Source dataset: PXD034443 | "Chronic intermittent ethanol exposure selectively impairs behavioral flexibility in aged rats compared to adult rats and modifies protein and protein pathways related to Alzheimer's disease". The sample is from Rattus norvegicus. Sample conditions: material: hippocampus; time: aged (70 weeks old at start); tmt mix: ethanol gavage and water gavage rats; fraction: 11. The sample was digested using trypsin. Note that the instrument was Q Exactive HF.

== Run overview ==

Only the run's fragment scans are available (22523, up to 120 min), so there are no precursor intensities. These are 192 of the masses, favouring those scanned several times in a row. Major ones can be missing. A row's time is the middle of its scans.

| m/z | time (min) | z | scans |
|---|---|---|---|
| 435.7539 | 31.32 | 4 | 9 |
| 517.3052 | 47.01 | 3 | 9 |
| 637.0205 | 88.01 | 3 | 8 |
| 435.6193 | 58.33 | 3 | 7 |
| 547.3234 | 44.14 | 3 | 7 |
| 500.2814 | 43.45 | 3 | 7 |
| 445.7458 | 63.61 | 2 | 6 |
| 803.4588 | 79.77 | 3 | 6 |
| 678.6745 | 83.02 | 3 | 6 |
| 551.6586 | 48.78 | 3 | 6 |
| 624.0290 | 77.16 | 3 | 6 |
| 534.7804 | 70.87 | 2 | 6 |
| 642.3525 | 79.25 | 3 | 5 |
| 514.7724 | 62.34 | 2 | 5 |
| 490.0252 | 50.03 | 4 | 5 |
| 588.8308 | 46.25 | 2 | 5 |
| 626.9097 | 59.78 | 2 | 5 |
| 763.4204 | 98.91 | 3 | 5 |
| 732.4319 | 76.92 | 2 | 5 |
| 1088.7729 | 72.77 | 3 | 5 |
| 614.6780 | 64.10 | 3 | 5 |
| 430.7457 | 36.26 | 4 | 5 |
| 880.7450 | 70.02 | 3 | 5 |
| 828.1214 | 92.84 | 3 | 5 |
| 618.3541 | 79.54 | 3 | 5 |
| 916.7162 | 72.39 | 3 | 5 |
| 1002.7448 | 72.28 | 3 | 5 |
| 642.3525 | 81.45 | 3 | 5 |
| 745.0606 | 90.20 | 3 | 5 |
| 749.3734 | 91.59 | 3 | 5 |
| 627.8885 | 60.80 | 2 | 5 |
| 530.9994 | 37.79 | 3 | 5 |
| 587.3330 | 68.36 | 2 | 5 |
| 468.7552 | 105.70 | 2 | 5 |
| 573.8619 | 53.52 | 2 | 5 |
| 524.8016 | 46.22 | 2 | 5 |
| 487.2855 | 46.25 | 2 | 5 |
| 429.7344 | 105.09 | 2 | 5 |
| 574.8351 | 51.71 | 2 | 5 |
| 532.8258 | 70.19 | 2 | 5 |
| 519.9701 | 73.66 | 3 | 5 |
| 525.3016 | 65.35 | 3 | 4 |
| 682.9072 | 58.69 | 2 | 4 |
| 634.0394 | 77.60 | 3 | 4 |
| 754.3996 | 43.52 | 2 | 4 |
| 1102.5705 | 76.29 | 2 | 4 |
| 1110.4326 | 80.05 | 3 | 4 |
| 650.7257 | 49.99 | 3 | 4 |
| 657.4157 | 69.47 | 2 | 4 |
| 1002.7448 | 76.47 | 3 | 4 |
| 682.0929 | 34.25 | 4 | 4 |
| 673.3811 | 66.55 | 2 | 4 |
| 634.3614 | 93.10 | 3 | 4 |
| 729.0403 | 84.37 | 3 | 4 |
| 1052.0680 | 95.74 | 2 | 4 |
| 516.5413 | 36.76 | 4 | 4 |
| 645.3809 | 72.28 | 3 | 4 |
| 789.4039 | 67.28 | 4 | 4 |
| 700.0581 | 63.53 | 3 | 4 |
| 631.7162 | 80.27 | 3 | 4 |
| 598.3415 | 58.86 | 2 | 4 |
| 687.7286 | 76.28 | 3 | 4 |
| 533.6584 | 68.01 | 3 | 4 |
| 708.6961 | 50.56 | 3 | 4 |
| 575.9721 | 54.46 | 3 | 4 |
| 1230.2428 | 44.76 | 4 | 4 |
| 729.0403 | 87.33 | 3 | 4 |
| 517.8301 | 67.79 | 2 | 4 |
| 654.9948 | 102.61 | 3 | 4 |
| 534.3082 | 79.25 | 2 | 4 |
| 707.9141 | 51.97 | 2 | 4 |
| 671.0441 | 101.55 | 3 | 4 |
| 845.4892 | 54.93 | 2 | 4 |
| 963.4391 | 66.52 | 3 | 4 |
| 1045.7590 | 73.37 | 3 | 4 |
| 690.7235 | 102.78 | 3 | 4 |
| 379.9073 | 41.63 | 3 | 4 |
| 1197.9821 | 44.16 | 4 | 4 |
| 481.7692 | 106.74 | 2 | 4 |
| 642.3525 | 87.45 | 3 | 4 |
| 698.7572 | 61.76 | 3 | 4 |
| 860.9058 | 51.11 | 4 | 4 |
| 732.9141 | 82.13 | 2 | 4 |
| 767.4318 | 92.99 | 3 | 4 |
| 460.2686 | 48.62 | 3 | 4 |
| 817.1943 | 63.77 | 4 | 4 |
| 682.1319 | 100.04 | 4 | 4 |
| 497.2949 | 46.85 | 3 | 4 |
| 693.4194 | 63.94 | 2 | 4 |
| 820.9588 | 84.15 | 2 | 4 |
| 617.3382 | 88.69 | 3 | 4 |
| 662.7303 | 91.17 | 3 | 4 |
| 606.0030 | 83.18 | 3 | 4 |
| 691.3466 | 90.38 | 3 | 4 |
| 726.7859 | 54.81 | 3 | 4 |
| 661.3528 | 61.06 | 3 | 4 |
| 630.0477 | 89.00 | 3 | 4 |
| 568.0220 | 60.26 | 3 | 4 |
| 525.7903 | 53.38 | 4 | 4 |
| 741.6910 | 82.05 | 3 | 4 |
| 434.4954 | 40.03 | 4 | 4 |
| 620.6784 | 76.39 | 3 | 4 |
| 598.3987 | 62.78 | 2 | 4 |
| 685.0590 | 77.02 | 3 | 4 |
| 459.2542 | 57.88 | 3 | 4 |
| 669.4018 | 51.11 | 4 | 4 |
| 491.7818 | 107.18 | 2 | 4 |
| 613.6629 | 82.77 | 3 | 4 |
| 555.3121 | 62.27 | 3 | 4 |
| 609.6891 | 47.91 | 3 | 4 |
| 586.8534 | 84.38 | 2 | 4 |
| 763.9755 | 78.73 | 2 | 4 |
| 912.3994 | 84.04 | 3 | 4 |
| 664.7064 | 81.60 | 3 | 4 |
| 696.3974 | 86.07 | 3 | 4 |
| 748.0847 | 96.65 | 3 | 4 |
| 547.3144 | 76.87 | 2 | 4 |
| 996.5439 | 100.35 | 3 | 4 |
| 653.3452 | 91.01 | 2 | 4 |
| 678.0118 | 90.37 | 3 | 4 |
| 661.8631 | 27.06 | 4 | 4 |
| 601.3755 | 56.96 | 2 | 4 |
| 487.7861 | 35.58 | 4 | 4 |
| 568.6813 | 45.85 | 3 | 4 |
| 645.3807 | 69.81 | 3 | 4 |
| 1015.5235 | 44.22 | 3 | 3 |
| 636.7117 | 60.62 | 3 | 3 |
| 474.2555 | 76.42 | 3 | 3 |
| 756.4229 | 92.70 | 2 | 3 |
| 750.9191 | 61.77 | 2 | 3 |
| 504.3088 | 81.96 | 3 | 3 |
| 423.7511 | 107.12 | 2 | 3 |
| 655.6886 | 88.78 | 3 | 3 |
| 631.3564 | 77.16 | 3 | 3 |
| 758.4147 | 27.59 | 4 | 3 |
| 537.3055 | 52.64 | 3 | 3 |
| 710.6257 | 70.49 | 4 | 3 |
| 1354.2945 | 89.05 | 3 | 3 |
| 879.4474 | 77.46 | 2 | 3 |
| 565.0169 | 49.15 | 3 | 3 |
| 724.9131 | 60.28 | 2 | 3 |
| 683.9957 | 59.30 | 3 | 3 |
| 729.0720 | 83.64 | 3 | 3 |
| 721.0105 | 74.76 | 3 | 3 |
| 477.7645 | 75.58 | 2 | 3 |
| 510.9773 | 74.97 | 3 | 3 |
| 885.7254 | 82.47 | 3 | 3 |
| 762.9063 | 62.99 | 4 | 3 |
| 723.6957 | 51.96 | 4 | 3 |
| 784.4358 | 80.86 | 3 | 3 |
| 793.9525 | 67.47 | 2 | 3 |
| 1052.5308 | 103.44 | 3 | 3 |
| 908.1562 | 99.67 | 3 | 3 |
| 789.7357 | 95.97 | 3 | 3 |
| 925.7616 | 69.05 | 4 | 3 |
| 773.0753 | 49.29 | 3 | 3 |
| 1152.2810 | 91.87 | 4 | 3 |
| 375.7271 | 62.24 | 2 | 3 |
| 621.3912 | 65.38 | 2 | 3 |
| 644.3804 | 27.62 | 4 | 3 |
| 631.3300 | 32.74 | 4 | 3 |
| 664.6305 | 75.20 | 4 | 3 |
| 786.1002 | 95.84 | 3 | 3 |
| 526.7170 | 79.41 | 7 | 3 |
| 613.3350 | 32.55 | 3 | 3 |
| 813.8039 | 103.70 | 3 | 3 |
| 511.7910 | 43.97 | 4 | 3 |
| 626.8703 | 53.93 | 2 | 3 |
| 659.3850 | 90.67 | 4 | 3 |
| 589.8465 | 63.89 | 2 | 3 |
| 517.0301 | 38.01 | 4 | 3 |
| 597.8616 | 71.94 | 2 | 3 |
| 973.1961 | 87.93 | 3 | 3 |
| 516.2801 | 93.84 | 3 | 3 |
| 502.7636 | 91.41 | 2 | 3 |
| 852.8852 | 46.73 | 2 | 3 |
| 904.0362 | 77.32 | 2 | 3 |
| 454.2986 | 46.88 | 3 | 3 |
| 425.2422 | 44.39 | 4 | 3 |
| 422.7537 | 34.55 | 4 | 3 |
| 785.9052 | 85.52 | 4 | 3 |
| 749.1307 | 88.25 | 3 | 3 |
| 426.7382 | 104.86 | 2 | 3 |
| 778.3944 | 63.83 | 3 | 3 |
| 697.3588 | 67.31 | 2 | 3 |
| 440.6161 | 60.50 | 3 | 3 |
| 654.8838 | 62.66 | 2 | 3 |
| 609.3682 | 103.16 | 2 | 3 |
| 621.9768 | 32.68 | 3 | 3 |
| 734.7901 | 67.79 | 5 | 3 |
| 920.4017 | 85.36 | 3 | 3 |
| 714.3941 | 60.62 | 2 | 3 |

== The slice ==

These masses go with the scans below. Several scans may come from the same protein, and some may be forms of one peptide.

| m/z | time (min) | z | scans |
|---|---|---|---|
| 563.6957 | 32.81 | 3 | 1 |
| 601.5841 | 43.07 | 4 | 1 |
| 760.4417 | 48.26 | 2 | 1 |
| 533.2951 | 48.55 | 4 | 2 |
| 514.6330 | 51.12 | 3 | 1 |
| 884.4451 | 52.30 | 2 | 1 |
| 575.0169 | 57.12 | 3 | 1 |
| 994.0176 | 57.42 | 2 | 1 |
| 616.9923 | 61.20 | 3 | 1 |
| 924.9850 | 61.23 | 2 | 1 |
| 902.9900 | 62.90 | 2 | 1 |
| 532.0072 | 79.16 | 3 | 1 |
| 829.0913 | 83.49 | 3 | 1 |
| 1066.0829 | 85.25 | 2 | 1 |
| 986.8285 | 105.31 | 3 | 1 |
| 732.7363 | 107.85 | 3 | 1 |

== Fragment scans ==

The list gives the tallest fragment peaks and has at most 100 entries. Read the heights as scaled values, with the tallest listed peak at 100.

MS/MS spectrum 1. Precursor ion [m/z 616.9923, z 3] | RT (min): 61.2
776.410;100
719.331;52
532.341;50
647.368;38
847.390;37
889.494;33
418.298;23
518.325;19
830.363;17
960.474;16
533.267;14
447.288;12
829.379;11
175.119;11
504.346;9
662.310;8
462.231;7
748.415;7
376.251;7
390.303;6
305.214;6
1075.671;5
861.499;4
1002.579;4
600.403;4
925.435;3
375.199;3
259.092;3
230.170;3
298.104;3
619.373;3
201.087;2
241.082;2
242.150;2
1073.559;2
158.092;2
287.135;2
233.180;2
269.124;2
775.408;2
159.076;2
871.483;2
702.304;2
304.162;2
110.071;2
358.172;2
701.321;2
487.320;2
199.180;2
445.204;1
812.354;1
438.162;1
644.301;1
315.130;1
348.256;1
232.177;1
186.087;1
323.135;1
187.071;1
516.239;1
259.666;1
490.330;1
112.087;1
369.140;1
Candidate: (+304.21)-AAAEELLQGEASAER [99%]
Source protein: Tubulin-specific chaperone C (Tbcc, M0R7S2)
Fragment matches:
mz,ion
175.119,y1
304.162,y2
375.199,y3
462.231,y4
533.267,y5
662.310,y6
719.331,y7
847.390,y8
960.474,y9
1073.559,y10
376.251,b1
447.288,b2
518.325,b3
647.368,b4
776.410,b5
889.494,b6
1002.579,b7
158.092,y1-NH3
287.135,y2-NH3
358.172,y3-NH3
445.204,y4-NH3
516.239,y5-NH3
644.301,y6-H2O
701.321,y7-H2O
702.304,y7-NH3
829.379,y8-H2O
830.363,y8-NH3
871.483,b6-H2O
348.256,a1
490.330,a3
619.373,a4
748.415,a5
861.499,a6
159.076,AS internal
186.087,QG internal
187.071,GE internal
201.087,AE internal
241.082,EE-H2O internal
242.150,LQ internal
259.092,EE internal
315.130,QGE internal
112.087,R-NH3 immonium
305.214,intact tag

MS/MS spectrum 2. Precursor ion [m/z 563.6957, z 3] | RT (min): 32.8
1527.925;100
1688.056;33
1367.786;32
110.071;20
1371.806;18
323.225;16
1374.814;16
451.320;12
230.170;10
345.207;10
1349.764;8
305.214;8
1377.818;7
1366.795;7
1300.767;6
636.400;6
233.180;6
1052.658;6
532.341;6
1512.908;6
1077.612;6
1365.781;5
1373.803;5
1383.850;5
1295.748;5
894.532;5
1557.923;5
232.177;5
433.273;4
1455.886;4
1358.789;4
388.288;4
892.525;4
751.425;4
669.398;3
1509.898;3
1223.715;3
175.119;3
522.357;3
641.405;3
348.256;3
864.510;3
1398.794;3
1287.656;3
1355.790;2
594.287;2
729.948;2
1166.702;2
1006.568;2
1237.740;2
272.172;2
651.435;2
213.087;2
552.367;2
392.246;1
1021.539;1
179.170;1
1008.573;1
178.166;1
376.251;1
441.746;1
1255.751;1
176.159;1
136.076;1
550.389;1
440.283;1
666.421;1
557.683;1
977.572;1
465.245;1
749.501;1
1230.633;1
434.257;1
Candidate: (+304.21)-AK(+304.21)ETVTK(+304.21) [90%]
Source protein: Spectrin repeat containing nuclear envelope protein 1 (Syne1, A0ABK0LEP2)
Fragment matches:
mz,ion
451.320,y1
552.367,y2
651.435,y3
376.251,b1
864.510,y5-NH3
348.256,a1
557.683,precursor-H2O³⁺
305.214,intact tag

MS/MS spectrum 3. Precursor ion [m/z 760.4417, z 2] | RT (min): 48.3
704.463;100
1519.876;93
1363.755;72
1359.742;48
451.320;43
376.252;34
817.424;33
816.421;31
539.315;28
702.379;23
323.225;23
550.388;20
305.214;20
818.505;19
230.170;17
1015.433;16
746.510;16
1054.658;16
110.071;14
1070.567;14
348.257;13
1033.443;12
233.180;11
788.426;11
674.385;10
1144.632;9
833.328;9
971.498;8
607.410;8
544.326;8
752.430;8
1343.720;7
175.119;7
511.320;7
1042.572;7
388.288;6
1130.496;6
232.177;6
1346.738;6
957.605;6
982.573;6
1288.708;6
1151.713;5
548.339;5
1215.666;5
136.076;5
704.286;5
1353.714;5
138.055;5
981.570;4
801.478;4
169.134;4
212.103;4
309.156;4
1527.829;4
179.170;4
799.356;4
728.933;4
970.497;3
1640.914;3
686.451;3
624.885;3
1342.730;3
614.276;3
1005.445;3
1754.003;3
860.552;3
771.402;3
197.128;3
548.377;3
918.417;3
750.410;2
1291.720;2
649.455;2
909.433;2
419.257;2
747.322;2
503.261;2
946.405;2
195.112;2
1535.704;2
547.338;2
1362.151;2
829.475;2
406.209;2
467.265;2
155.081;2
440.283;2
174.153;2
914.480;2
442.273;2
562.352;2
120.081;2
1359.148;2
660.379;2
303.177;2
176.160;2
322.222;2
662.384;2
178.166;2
Candidate: (+304.21)-AYYNPGVK(+304.21) [99%]
Source protein: Disintegrin and metalloproteinase domain-containing protein 17 (Adam17, Q9Z1K9)
Fragment matches:
mz,ion
451.320,y1
550.388,y2
607.410,y3
704.463,y4
818.505,y5
981.570,y6
1144.632,y7
376.252,b1
539.315,b2
702.379,b3
816.421,b4
970.497,b6
686.451,y4-H2O
801.478,y5-NH3
348.257,a1
511.320,a2
674.385,a3
788.426,a4
1519.876,precursor
136.076,Y immonium
305.214,intact tag

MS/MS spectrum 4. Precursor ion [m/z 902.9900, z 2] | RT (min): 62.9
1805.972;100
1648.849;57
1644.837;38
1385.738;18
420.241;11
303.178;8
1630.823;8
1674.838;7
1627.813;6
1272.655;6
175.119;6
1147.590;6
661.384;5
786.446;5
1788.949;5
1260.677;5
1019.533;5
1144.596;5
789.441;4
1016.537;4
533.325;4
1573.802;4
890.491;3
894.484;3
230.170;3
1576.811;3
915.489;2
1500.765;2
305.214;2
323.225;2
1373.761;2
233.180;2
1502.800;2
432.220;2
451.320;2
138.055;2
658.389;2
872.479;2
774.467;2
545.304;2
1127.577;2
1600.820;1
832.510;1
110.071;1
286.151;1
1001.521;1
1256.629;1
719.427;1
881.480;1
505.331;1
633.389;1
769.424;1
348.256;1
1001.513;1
Candidate: (+304.21)-DIQQTEQLIEQR [99%]
Source protein: Spectrin repeat containing nuclear envelope protein 1 (Syne1, A0ABK0LEP2)
Fragment matches:
mz,ion
175.119,y1
303.178,y2
432.220,y3
545.304,y4
658.389,y5
786.446,y6
915.489,y7
1016.537,y8
1144.596,y9
1272.655,y10
1385.738,y11
420.241,b1
533.325,b2
661.384,b3
789.441,b4
890.491,b5
1019.533,b6
1147.590,b7
1260.677,b8
1373.761,b9
1502.800,b10
286.151,y2-NH3
769.424,y6-NH3
1127.577,y9-NH3
872.479,b5-H2O
1001.521,b6-H2O
505.331,a2
633.389,a3
894.484,precursor-NH3²⁺
305.214,intact tag

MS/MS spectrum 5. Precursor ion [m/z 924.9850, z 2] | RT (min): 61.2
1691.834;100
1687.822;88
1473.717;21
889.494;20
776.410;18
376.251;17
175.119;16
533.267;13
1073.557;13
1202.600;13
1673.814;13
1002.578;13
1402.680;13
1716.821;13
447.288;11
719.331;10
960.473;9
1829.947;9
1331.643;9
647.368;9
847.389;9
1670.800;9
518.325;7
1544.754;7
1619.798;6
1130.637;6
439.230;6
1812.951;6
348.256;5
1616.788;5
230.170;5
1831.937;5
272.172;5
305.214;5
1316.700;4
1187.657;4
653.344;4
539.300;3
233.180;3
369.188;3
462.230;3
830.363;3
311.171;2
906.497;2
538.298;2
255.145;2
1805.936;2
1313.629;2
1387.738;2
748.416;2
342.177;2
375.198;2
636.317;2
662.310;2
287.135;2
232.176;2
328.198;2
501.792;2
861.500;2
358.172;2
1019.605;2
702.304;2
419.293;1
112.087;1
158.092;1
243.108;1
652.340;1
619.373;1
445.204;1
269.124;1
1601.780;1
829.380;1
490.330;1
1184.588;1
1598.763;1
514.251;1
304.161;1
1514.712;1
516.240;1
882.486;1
The same neutral mass as scan 1, in a different charge state and at about the same time. The peaks in common include scan 1's y3, y4, y5, y6, y7, y8, y9 and y10.
Candidate: (+304.21)-AAAEELLQGEASAER [99%]
Source protein: Tubulin-specific chaperone C (Tbcc, M0R7S2)
Fragment matches:
mz,ion
175.119,y1
304.161,y2
375.198,y3
462.230,y4
533.267,y5
662.310,y6
719.331,y7
847.389,y8
960.473,y9
1073.557,y10
1202.600,y11
1331.643,y12
1402.680,y13
1473.717,y14
376.251,b1
447.288,b2
518.325,b3
647.368,b4
776.410,b5
889.494,b6
1002.578,b7
1130.637,b8
1187.657,b9
1316.700,b10
1387.738,b11
158.092,y1-NH3
287.135,y2-NH3
358.172,y3-NH3
445.204,y4-NH3
516.240,y5-NH3
702.304,y7-NH3
829.380,y8-H2O
830.363,y8-NH3
1184.588,y11-H2O
1313.629,y12-H2O
348.256,a1
419.293,a2
490.330,a3
619.373,a4
748.416,a5
861.500,a6
112.087,R-NH3 immonium
305.214,intact tag

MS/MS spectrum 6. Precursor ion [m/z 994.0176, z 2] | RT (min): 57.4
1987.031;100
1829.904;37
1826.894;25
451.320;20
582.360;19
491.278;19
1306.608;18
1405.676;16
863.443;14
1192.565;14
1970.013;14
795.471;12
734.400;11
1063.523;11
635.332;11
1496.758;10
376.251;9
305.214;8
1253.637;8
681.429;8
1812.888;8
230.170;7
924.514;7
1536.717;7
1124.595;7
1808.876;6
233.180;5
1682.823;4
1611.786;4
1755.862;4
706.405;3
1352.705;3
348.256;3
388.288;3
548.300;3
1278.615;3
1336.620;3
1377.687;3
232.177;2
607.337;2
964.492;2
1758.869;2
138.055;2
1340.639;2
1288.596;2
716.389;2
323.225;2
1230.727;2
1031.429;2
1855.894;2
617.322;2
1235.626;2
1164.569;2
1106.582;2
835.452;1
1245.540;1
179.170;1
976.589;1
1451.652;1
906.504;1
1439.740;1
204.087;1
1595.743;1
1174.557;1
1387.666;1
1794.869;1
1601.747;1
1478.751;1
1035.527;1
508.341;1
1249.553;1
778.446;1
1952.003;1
Candidate: (+304.21)-ADGSVEEAENVMK(+304.21) [99%]
Source protein: Spectrin repeat containing nuclear envelope protein 1 (Syne1, A0ABK0LEP2)
Fragment matches:
mz,ion
451.320,y1
582.360,y2
681.429,y3
795.471,y4
924.514,y5
1124.595,y7
1253.637,y8
1352.705,y9
1439.740,y10
1496.758,y11
1611.786,y12
376.251,b1
491.278,b2
548.300,b3
635.332,b4
734.400,b5
863.443,b6
1063.523,b8
1192.565,b9
1306.608,b10
1405.676,b11
1536.717,b12
778.446,y4-NH3
906.504,y5-H2O
1106.582,y7-H2O
1235.626,y8-H2O
1478.751,y11-H2O
617.322,b4-H2O
716.389,b5-H2O
1174.557,b9-H2O
1288.596,b10-H2O
1387.666,b11-H2O
348.256,a1
607.337,a4
706.405,a5
835.452,a6
1035.527,a8
1164.569,a9
1278.615,a10
1377.687,a11
1987.031,precursor
305.214,intact tag

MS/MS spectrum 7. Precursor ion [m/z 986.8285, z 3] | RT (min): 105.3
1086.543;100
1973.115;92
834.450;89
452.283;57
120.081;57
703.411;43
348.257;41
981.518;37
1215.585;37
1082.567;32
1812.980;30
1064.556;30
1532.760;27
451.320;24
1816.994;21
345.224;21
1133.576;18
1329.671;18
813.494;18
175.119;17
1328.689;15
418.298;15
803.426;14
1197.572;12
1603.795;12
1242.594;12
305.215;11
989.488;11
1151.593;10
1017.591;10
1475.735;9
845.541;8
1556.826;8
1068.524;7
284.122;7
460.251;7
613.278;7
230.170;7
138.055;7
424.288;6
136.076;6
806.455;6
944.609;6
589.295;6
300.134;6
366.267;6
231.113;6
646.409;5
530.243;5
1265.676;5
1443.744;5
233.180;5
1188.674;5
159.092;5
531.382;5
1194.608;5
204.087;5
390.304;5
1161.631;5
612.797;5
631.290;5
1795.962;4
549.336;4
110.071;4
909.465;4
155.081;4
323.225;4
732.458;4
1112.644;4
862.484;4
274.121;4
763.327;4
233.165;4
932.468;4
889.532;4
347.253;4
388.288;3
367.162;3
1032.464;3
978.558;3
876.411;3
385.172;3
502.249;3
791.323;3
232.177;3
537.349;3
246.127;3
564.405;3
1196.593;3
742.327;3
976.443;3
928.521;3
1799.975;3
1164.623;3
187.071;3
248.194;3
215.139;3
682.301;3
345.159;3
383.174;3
Candidate: (+304.21)-FPPGMFTC(+57.02)LAGFIEPGETIEDAVR [99%]
Source protein: NAD-capped RNA hydrolase NUDT12 (Nudt12, A6JR91)
Fragment matches:
mz,ion
175.119,y1
345.224,y3
460.251,y4
589.295,y5
803.426,y7
932.468,y8
989.488,y9
1086.543,y10
1215.585,y11
1475.735,y13
1532.760,y14
1603.795,y15
452.283,b1
549.336,b2
703.411,b4
834.450,b5
981.518,b6
1082.567,b7
1242.594,b8
1068.524,y10-H2O
1197.572,y11-H2O
1064.556,b7-H2O
424.288,a1
806.455,a5
155.081,PG internal
187.071,GE internal
215.139,TI internal
246.127,C(+57.02)L-CO internal
274.121,C(+57.02)L internal
284.122,EPG internal
345.159,C(+57.02)LA internal
383.174,PPGM internal
385.172,PGET internal
530.243,PPGMF internal
631.290,PPGMFT internal
120.081,F immonium
305.215,intact tag

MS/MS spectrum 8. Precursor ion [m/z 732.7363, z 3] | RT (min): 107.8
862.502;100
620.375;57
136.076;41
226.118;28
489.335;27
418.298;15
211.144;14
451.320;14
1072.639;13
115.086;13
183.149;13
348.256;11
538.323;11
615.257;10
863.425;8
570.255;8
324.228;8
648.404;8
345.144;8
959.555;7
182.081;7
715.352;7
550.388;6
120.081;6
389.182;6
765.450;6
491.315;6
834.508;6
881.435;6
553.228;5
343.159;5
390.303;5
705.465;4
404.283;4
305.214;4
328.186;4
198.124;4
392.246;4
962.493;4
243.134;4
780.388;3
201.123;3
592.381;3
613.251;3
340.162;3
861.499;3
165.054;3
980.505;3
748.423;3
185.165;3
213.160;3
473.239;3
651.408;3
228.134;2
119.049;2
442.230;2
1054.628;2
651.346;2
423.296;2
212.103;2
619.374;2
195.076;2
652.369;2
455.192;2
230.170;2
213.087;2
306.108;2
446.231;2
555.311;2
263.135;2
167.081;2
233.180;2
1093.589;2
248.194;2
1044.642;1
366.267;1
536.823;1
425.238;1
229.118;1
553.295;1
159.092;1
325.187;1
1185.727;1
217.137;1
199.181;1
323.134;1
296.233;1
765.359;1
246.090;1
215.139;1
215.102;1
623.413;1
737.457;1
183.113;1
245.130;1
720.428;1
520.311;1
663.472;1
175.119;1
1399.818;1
Candidate: (+304.21)-IAMLEPLIVDLNPQYY [99%]
Source protein: KIF-binding protein (Kifbp, Q4G074)
Fragment matches:
mz,ion
182.081,y1
345.144,y2
570.255,y4
418.298,b1
489.335,b2
620.375,b3
862.502,b5
959.555,b6
1072.639,b7
1185.727,b8
1399.818,b10
455.192,y3-H2O
553.228,y4-NH3
1054.628,b7-H2O
390.303,a1
592.381,a3
834.508,a5
1044.642,a7
183.149,PL-CO internal
185.165,IV-CO internal
198.124,PQ-CO internal
201.123,DL-CO internal
211.144,PL internal
212.103,NP internal
213.160,IV internal
215.102,VD internal
215.139,LE-CO internal
217.137,ML-CO internal
226.118,PQ internal
228.134,LN internal
229.118,DL internal
243.134,LE internal
245.130,ML internal
324.228,PLI internal
325.187,LNP internal
328.186,IVD internal
340.162,NPQ internal
343.159,DLN internal
389.182,PQY internal
423.296,PLIV internal
442.230,VDLN internal
538.323,PLIVD internal
651.408,PLIVDL internal
136.076,Y immonium
305.214,intact tag

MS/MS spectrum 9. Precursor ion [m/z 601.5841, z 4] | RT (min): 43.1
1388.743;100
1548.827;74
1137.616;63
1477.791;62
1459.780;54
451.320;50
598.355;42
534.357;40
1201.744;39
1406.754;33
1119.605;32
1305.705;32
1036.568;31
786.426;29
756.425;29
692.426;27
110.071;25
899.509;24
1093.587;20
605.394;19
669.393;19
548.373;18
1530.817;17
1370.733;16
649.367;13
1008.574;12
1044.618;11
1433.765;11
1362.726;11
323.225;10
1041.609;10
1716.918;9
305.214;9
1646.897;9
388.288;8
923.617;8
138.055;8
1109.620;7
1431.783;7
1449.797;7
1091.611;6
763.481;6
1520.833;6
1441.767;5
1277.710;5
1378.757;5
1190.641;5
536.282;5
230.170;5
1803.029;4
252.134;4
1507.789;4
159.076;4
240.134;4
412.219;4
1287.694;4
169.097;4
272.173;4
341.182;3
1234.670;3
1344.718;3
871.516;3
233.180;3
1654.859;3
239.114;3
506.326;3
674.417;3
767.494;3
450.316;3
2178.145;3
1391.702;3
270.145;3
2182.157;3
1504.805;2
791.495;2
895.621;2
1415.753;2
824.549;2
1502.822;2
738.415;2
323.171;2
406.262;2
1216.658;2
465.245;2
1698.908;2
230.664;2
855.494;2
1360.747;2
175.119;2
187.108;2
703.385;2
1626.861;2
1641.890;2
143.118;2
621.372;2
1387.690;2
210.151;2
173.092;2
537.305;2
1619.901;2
Candidate: (+304.21)-C(+57.02)AIHLHTPATAAVSAM(+15.99)K(+304.21) [99%]
Source protein: Beta-adducin (Add2, Q05764)
Fragment matches:
mz,ion
451.320,y1
598.355,y2
669.393,y3
756.425,y4
855.494,y5
1504.805,y12
465.245,b1
536.282,b2
649.367,b3
786.426,b4
899.509,b5
1036.568,b6
1137.616,b7
1234.670,b8
1305.705,b9
1406.754,b10
1477.791,b11
1548.827,b12
534.357,y2-CH4SO
605.394,y3-CH4SO
692.426,y4-CH4SO
738.415,y4-H2O
791.495,y5-CH4SO
1119.605,b7-H2O
1216.658,b8-H2O
1287.694,b9-H2O
1388.743,b10-H2O
1459.780,b11-H2O
1530.817,b12-H2O
1716.918,b14-H2O
621.372,a3
871.516,a5
1008.574,a6
1109.620,a7
1277.710,a9
1378.757,a10
1449.797,a11
1520.833,a12
159.076,SA internal
169.097,PA internal
173.092,AT internal
187.108,VS internal
239.114,HT internal
252.134,TPA-H2O internal
270.145,TPA internal
341.182,PATA internal
412.219,PATAA internal
110.071,H immonium
305.214,intact tag

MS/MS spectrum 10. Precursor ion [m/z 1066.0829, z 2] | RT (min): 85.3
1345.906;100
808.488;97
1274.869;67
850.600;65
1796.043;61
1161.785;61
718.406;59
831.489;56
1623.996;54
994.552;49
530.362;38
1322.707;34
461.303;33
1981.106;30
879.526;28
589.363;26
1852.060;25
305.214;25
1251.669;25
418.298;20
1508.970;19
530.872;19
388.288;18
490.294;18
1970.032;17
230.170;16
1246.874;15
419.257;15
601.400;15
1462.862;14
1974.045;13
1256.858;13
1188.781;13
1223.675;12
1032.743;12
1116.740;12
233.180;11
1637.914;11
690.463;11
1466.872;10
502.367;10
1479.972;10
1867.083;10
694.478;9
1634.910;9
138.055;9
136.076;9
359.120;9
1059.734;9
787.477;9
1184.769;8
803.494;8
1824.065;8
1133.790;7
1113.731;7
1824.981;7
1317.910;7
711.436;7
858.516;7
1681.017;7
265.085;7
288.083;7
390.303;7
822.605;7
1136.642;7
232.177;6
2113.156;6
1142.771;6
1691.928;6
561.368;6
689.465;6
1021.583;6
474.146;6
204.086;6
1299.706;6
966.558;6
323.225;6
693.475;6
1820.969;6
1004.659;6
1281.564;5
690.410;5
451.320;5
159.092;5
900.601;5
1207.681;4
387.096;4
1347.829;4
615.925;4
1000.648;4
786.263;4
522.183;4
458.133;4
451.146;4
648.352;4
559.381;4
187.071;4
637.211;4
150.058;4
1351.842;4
Candidate: (+304.21)-LK(+304.21)PLTLAYDGDADM [99%]
Source protein: Thrombospondin type-1 domain-containing protein 7A (Thsd7a, F1MA97)
Fragment matches:
mz,ion
150.058,y1
265.085,y2
451.146,y4
786.263,y7
1281.564,y12
418.298,b1
850.600,b2
1161.785,b5
1274.869,b6
1345.906,b7
1508.970,b8
1623.996,b9
1681.017,b10
1796.043,b11
1867.083,b12
1256.858,b6-H2O
803.494,b9-H2O²⁺
390.303,a1
822.605,a2
1133.790,a5
1246.874,a6
1317.910,a7
288.083,DGD internal
359.120,DGDA internal
136.076,Y immonium
305.214,intact tag

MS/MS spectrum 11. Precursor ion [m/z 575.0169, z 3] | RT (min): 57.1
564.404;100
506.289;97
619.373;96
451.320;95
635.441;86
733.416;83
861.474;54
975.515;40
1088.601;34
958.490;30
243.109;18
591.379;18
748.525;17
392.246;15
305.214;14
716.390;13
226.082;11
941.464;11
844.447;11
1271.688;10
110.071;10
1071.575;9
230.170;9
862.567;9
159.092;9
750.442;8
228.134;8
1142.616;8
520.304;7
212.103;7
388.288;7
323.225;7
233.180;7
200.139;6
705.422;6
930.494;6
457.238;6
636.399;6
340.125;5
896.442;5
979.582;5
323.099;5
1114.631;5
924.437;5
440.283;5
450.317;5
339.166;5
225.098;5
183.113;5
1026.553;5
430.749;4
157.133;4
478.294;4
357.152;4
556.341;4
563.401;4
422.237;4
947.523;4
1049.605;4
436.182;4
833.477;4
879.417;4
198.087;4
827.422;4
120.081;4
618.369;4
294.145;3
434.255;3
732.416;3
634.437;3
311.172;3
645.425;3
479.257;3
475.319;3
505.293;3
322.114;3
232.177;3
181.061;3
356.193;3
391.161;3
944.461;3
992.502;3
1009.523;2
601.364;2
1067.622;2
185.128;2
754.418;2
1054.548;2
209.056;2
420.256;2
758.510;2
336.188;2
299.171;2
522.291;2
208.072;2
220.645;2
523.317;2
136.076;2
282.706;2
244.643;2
Candidate: (+304.21)-SNLNQNLALK(+304.21) [99%]
Source protein: Spectrin repeat containing nuclear envelope protein 1 (Syne1, A0ABK0LEP2)
Fragment matches:
mz,ion
451.320,y1
564.404,y2
282.706,y2²⁺
635.441,y3
748.525,y4
862.567,y5
392.246,b1
506.289,b2
619.373,b3
733.416,b4
861.474,b5
975.515,b6
1088.601,b7
601.364,b3-H2O
716.390,b4-NH3
844.447,b5-NH3
958.490,b6-NH3
1071.575,b7-NH3
1142.616,b8-NH3
478.294,a2
591.379,a3
705.422,a4
833.477,a5
947.523,a6
157.133,LA-CO internal
185.128,LA internal
200.139,NL-CO internal
228.134,NL internal
243.109,NQ internal
299.171,NLA internal
356.193,LNQ internal
357.152,NQN internal
305.214,intact tag

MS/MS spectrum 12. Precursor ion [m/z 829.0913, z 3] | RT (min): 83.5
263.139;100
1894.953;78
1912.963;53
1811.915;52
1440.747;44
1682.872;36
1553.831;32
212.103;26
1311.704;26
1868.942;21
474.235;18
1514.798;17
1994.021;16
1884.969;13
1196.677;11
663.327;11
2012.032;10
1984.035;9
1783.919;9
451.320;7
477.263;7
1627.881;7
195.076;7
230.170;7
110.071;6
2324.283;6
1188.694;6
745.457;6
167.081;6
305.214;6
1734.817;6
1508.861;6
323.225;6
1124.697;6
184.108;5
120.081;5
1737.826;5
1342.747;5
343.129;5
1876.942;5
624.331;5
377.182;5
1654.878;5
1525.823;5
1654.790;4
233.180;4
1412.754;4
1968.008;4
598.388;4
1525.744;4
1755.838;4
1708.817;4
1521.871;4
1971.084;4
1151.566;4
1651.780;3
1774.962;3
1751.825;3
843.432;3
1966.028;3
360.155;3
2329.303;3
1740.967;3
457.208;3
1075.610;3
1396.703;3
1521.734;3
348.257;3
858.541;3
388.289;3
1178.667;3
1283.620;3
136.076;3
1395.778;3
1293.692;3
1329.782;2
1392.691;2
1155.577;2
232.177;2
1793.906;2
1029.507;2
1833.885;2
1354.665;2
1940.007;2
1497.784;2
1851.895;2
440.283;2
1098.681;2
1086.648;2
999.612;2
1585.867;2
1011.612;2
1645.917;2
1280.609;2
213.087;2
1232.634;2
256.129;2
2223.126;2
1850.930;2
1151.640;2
Candidate: (+304.21)-GDADTK(+304.21)DELEETVPNPF [99%]
Source protein: Beta-adducin (Add2, Q05764)
Fragment matches:
mz,ion
263.139,y2
377.182,y3
474.235,y4
477.263,b2
663.327,b4
1196.677,b6
1311.704,b7
1440.747,b8
1553.831,b9
1682.872,b10
1811.915,b11
1912.963,b12
2012.032,b13
2223.126,b15
360.155,y3-NH3
457.208,y4-NH3
1178.667,b6-H2O
1293.692,b7-H2O
1793.906,b11-H2O
1894.953,b12-H2O
1994.021,b13-H2O
1412.754,a8
1654.878,a10
1783.919,a11
1884.969,a12
1984.035,a13
184.108,PN-CO internal
212.103,PN internal
120.081,F immonium
305.214,intact tag

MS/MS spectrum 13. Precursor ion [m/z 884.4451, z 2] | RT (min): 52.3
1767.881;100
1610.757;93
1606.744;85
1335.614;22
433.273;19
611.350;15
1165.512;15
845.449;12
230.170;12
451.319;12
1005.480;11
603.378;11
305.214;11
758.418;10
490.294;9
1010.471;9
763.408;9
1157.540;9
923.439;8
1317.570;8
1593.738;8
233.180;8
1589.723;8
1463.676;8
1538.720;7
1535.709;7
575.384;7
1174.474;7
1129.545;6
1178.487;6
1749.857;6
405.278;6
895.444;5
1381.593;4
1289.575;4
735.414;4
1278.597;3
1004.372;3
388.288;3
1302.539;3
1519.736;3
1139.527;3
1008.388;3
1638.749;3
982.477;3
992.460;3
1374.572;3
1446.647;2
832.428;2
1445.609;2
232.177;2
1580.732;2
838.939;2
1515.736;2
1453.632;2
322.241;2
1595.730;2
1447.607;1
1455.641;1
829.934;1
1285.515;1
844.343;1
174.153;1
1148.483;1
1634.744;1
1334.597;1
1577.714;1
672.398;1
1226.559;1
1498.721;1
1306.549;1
Candidate: (+304.21)-QGLC(+57.02)C(+57.02)SFC(+57.02)K(+304.21) [99%]
Source protein: Diacylglycerol kinase beta (Dgkb, P49621)
Fragment matches:
mz,ion
451.319,y1
611.350,y2
758.418,y3
845.449,y4
1005.480,y5
1165.512,y6
1278.597,y7
1335.614,y8
433.273,b1
490.294,b2
603.378,b3
763.408,b4
923.439,b5
1010.471,b6
1157.540,b7
1317.570,b8
1148.483,y6-NH3
992.460,b6-H2O
1139.527,b7-H2O
405.278,a1
575.384,a3
735.414,a4
895.444,a5
982.477,a6
1129.545,a7
1289.575,a8
1767.881,precursor
305.214,intact tag

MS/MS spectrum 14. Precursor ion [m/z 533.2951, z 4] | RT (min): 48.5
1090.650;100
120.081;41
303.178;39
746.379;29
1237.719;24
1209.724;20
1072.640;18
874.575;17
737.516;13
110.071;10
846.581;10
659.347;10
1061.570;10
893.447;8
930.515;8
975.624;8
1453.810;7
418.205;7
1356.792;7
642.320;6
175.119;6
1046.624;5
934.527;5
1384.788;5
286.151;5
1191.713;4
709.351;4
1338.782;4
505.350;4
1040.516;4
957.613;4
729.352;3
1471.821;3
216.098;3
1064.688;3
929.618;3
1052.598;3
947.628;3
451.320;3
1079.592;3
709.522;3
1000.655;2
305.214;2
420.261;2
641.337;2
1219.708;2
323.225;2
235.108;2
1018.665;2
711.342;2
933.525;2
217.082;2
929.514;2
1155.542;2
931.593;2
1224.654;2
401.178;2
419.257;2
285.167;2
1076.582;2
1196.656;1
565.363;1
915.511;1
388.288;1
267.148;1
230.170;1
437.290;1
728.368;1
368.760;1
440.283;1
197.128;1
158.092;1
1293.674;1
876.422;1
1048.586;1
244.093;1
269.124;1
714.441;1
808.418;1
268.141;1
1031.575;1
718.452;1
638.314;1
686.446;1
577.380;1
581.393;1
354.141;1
Candidate: (+304.21)-K(+304.21)HTDFFSQLDQR [99%]
Source protein: Spectrin repeat containing nuclear envelope protein 1 (Syne1, A0ABK0LEP2)
Fragment matches:
mz,ion
175.119,y1
303.178,y2
418.205,y3
659.347,y5
746.379,y6
893.447,y7
1040.516,y8
1155.542,y9
737.516,b1
874.575,b2
975.624,b3
1090.650,b4
1237.719,b5
1384.788,b6
1471.821,b7
158.092,y1-NH3
285.167,y2-H2O
286.151,y2-NH3
401.178,y3-NH3
641.337,y5-H2O
642.320,y5-NH3
728.368,y6-H2O
729.352,y6-NH3
876.422,y7-NH3
957.613,b3-H2O
1072.640,b4-H2O
1219.708,b5-H2O
1453.810,b7-H2O
709.522,a1
846.581,a2
947.628,a3
1209.724,a5
1356.792,a6
216.098,SQ internal
217.082,TD internal
235.108,FS internal
244.093,DQ internal
354.141,HTD internal
110.071,H immonium
120.081,F immonium
305.214,intact tag

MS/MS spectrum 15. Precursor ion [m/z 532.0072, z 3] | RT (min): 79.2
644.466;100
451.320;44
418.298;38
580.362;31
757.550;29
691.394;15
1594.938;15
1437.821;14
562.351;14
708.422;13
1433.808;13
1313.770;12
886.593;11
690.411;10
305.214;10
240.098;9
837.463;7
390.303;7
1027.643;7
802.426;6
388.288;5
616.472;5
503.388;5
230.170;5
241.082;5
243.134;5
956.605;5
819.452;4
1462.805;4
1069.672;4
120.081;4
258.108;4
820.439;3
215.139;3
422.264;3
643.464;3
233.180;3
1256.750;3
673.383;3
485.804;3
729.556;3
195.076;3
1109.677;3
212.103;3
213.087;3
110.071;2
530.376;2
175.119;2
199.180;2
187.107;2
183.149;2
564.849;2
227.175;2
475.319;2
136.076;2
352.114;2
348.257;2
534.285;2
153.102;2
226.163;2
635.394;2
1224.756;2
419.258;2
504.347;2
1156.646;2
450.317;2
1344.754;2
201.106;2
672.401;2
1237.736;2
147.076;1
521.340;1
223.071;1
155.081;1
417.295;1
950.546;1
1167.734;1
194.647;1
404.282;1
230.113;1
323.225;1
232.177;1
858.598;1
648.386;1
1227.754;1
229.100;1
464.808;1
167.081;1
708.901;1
Candidate: (+304.21)-LILLEQEK(+304.21) [99%]
Source protein: Beta-adducin (Add2, Q05764)
Fragment matches:
mz,ion
451.320,y1
226.163,y1²⁺
580.362,y2
708.422,y3
837.463,y4
950.546,y5
418.298,b1
644.466,b3
757.550,b4
886.593,b5
562.351,y2-H2O
690.411,y3-H2O
691.394,y3-NH3
819.452,y4-H2O
820.439,y4-NH3
390.303,a1
503.388,a2
616.472,a3
729.556,a4
858.598,a5
199.180,IL-CO internal
215.139,LE-CO internal
227.175,IL internal
230.113,EQ-CO internal
240.098,EQ-H2O internal
243.134,LE internal
258.108,EQ internal
305.214,intact tag

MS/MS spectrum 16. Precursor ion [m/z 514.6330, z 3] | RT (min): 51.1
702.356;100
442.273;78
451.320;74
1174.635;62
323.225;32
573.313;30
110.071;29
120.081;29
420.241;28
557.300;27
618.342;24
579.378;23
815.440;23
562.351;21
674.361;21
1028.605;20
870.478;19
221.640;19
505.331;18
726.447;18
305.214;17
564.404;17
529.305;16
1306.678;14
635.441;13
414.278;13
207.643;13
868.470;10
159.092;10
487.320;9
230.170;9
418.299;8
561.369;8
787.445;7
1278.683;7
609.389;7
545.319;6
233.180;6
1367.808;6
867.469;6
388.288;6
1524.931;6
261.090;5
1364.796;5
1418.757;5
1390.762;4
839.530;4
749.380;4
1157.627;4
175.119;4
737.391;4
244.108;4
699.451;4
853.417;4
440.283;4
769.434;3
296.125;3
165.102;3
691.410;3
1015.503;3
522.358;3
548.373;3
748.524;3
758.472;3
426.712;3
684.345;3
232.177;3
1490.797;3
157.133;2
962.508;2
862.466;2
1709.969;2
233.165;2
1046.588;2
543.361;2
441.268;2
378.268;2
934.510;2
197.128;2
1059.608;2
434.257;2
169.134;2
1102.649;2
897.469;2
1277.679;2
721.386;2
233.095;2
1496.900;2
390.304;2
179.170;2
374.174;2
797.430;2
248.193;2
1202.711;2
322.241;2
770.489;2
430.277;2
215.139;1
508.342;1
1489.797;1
Candidate: (+304.21)-HMELFQK(+304.21) at M+1 [99%]
Source protein: Lysosomal-trafficking regulator (Lyst, A0A8I6B436)
Fragment matches:
mz,ion
451.320,y1
579.378,y2
726.447,y3
839.530,y4
442.273,b1
221.640,b1²⁺
573.313,b2
702.356,b3
815.440,b4
962.508,b5
561.369,y2-H2O
562.351,y2-NH3
684.345,b3-H2O
797.430,b4-H2O
414.278,a1
545.319,a2
674.361,a3
787.445,a4
934.510,a5
233.095,ME-CO internal
261.090,ME internal
374.174,MEL internal
110.071,H immonium
120.081,F immonium
305.214,intact tag

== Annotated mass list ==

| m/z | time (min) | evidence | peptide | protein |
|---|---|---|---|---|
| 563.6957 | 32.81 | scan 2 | (+304.21)-AK(+304.21)ETVTK(+304.21) | Syne1 |
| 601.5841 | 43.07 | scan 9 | (+304.21)-C(+57.02)AIHLHTPATAAVSAM(+15.99)K(+304.21) | Add2 |
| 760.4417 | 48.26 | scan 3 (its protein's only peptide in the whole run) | (+304.21)-AYYNPGVK(+304.21) | Adam17 (rests on one peptide) |
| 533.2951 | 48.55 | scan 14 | (+304.21)-K(+304.21)HTDFFSQLDQR | Syne1 |
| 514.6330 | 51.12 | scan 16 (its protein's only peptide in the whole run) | (+304.21)-HMELFQK(+304.21) at M+1 | Lyst (rests on one peptide) |
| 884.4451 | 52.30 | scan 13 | (+304.21)-QGLC(+57.02)C(+57.02)SFC(+57.02)K(+304.21) | Dgkb |
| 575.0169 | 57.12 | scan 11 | (+304.21)-SNLNQNLALK(+304.21) | Syne1 |
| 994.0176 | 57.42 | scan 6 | (+304.21)-ADGSVEEAENVMK(+304.21) | Syne1 |
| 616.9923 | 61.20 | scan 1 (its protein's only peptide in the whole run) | (+304.21)-AAAEELLQGEASAER | Tbcc (rests on one peptide) |
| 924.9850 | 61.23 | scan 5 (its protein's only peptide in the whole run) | (+304.21)-AAAEELLQGEASAER | Tbcc (rests on one peptide) |
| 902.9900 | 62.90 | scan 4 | (+304.21)-DIQQTEQLIEQR | Syne1 |
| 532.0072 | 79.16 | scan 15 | (+304.21)-LILLEQEK(+304.21) | Add2 |
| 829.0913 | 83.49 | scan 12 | (+304.21)-GDADTK(+304.21)DELEETVPNPF | Add2 |
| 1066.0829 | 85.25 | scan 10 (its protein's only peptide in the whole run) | (+304.21)-LK(+304.21)PLTLAYDGDADM | Thsd7a (rests on one peptide) |
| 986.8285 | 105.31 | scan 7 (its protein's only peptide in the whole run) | (+304.21)-FPPGMFTC(+57.02)LAGFIEPGETIEDAVR | Nudt12 (rests on one peptide) |
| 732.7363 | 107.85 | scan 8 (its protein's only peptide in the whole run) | (+304.21)-IAMLEPLIVDLNPQYY | Kifbp (rests on one peptide) |

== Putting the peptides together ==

- Scans 2, 4, 6, 11 and 14: 5 peptides of Spectrin repeat containing nuclear envelope protein 1 (Syne1, A0ABK0LEP2). These scans cover residues 563-575, 952-963, 3468-3474, 4098-4109 and 6582-6591 of its 8820 residues.
- Scans 9, 12 and 15: 3 peptides of Beta-adducin (Add2, Q05764). These scans cover residues 224-240, 329-336 and 541-557 of its 725 residues.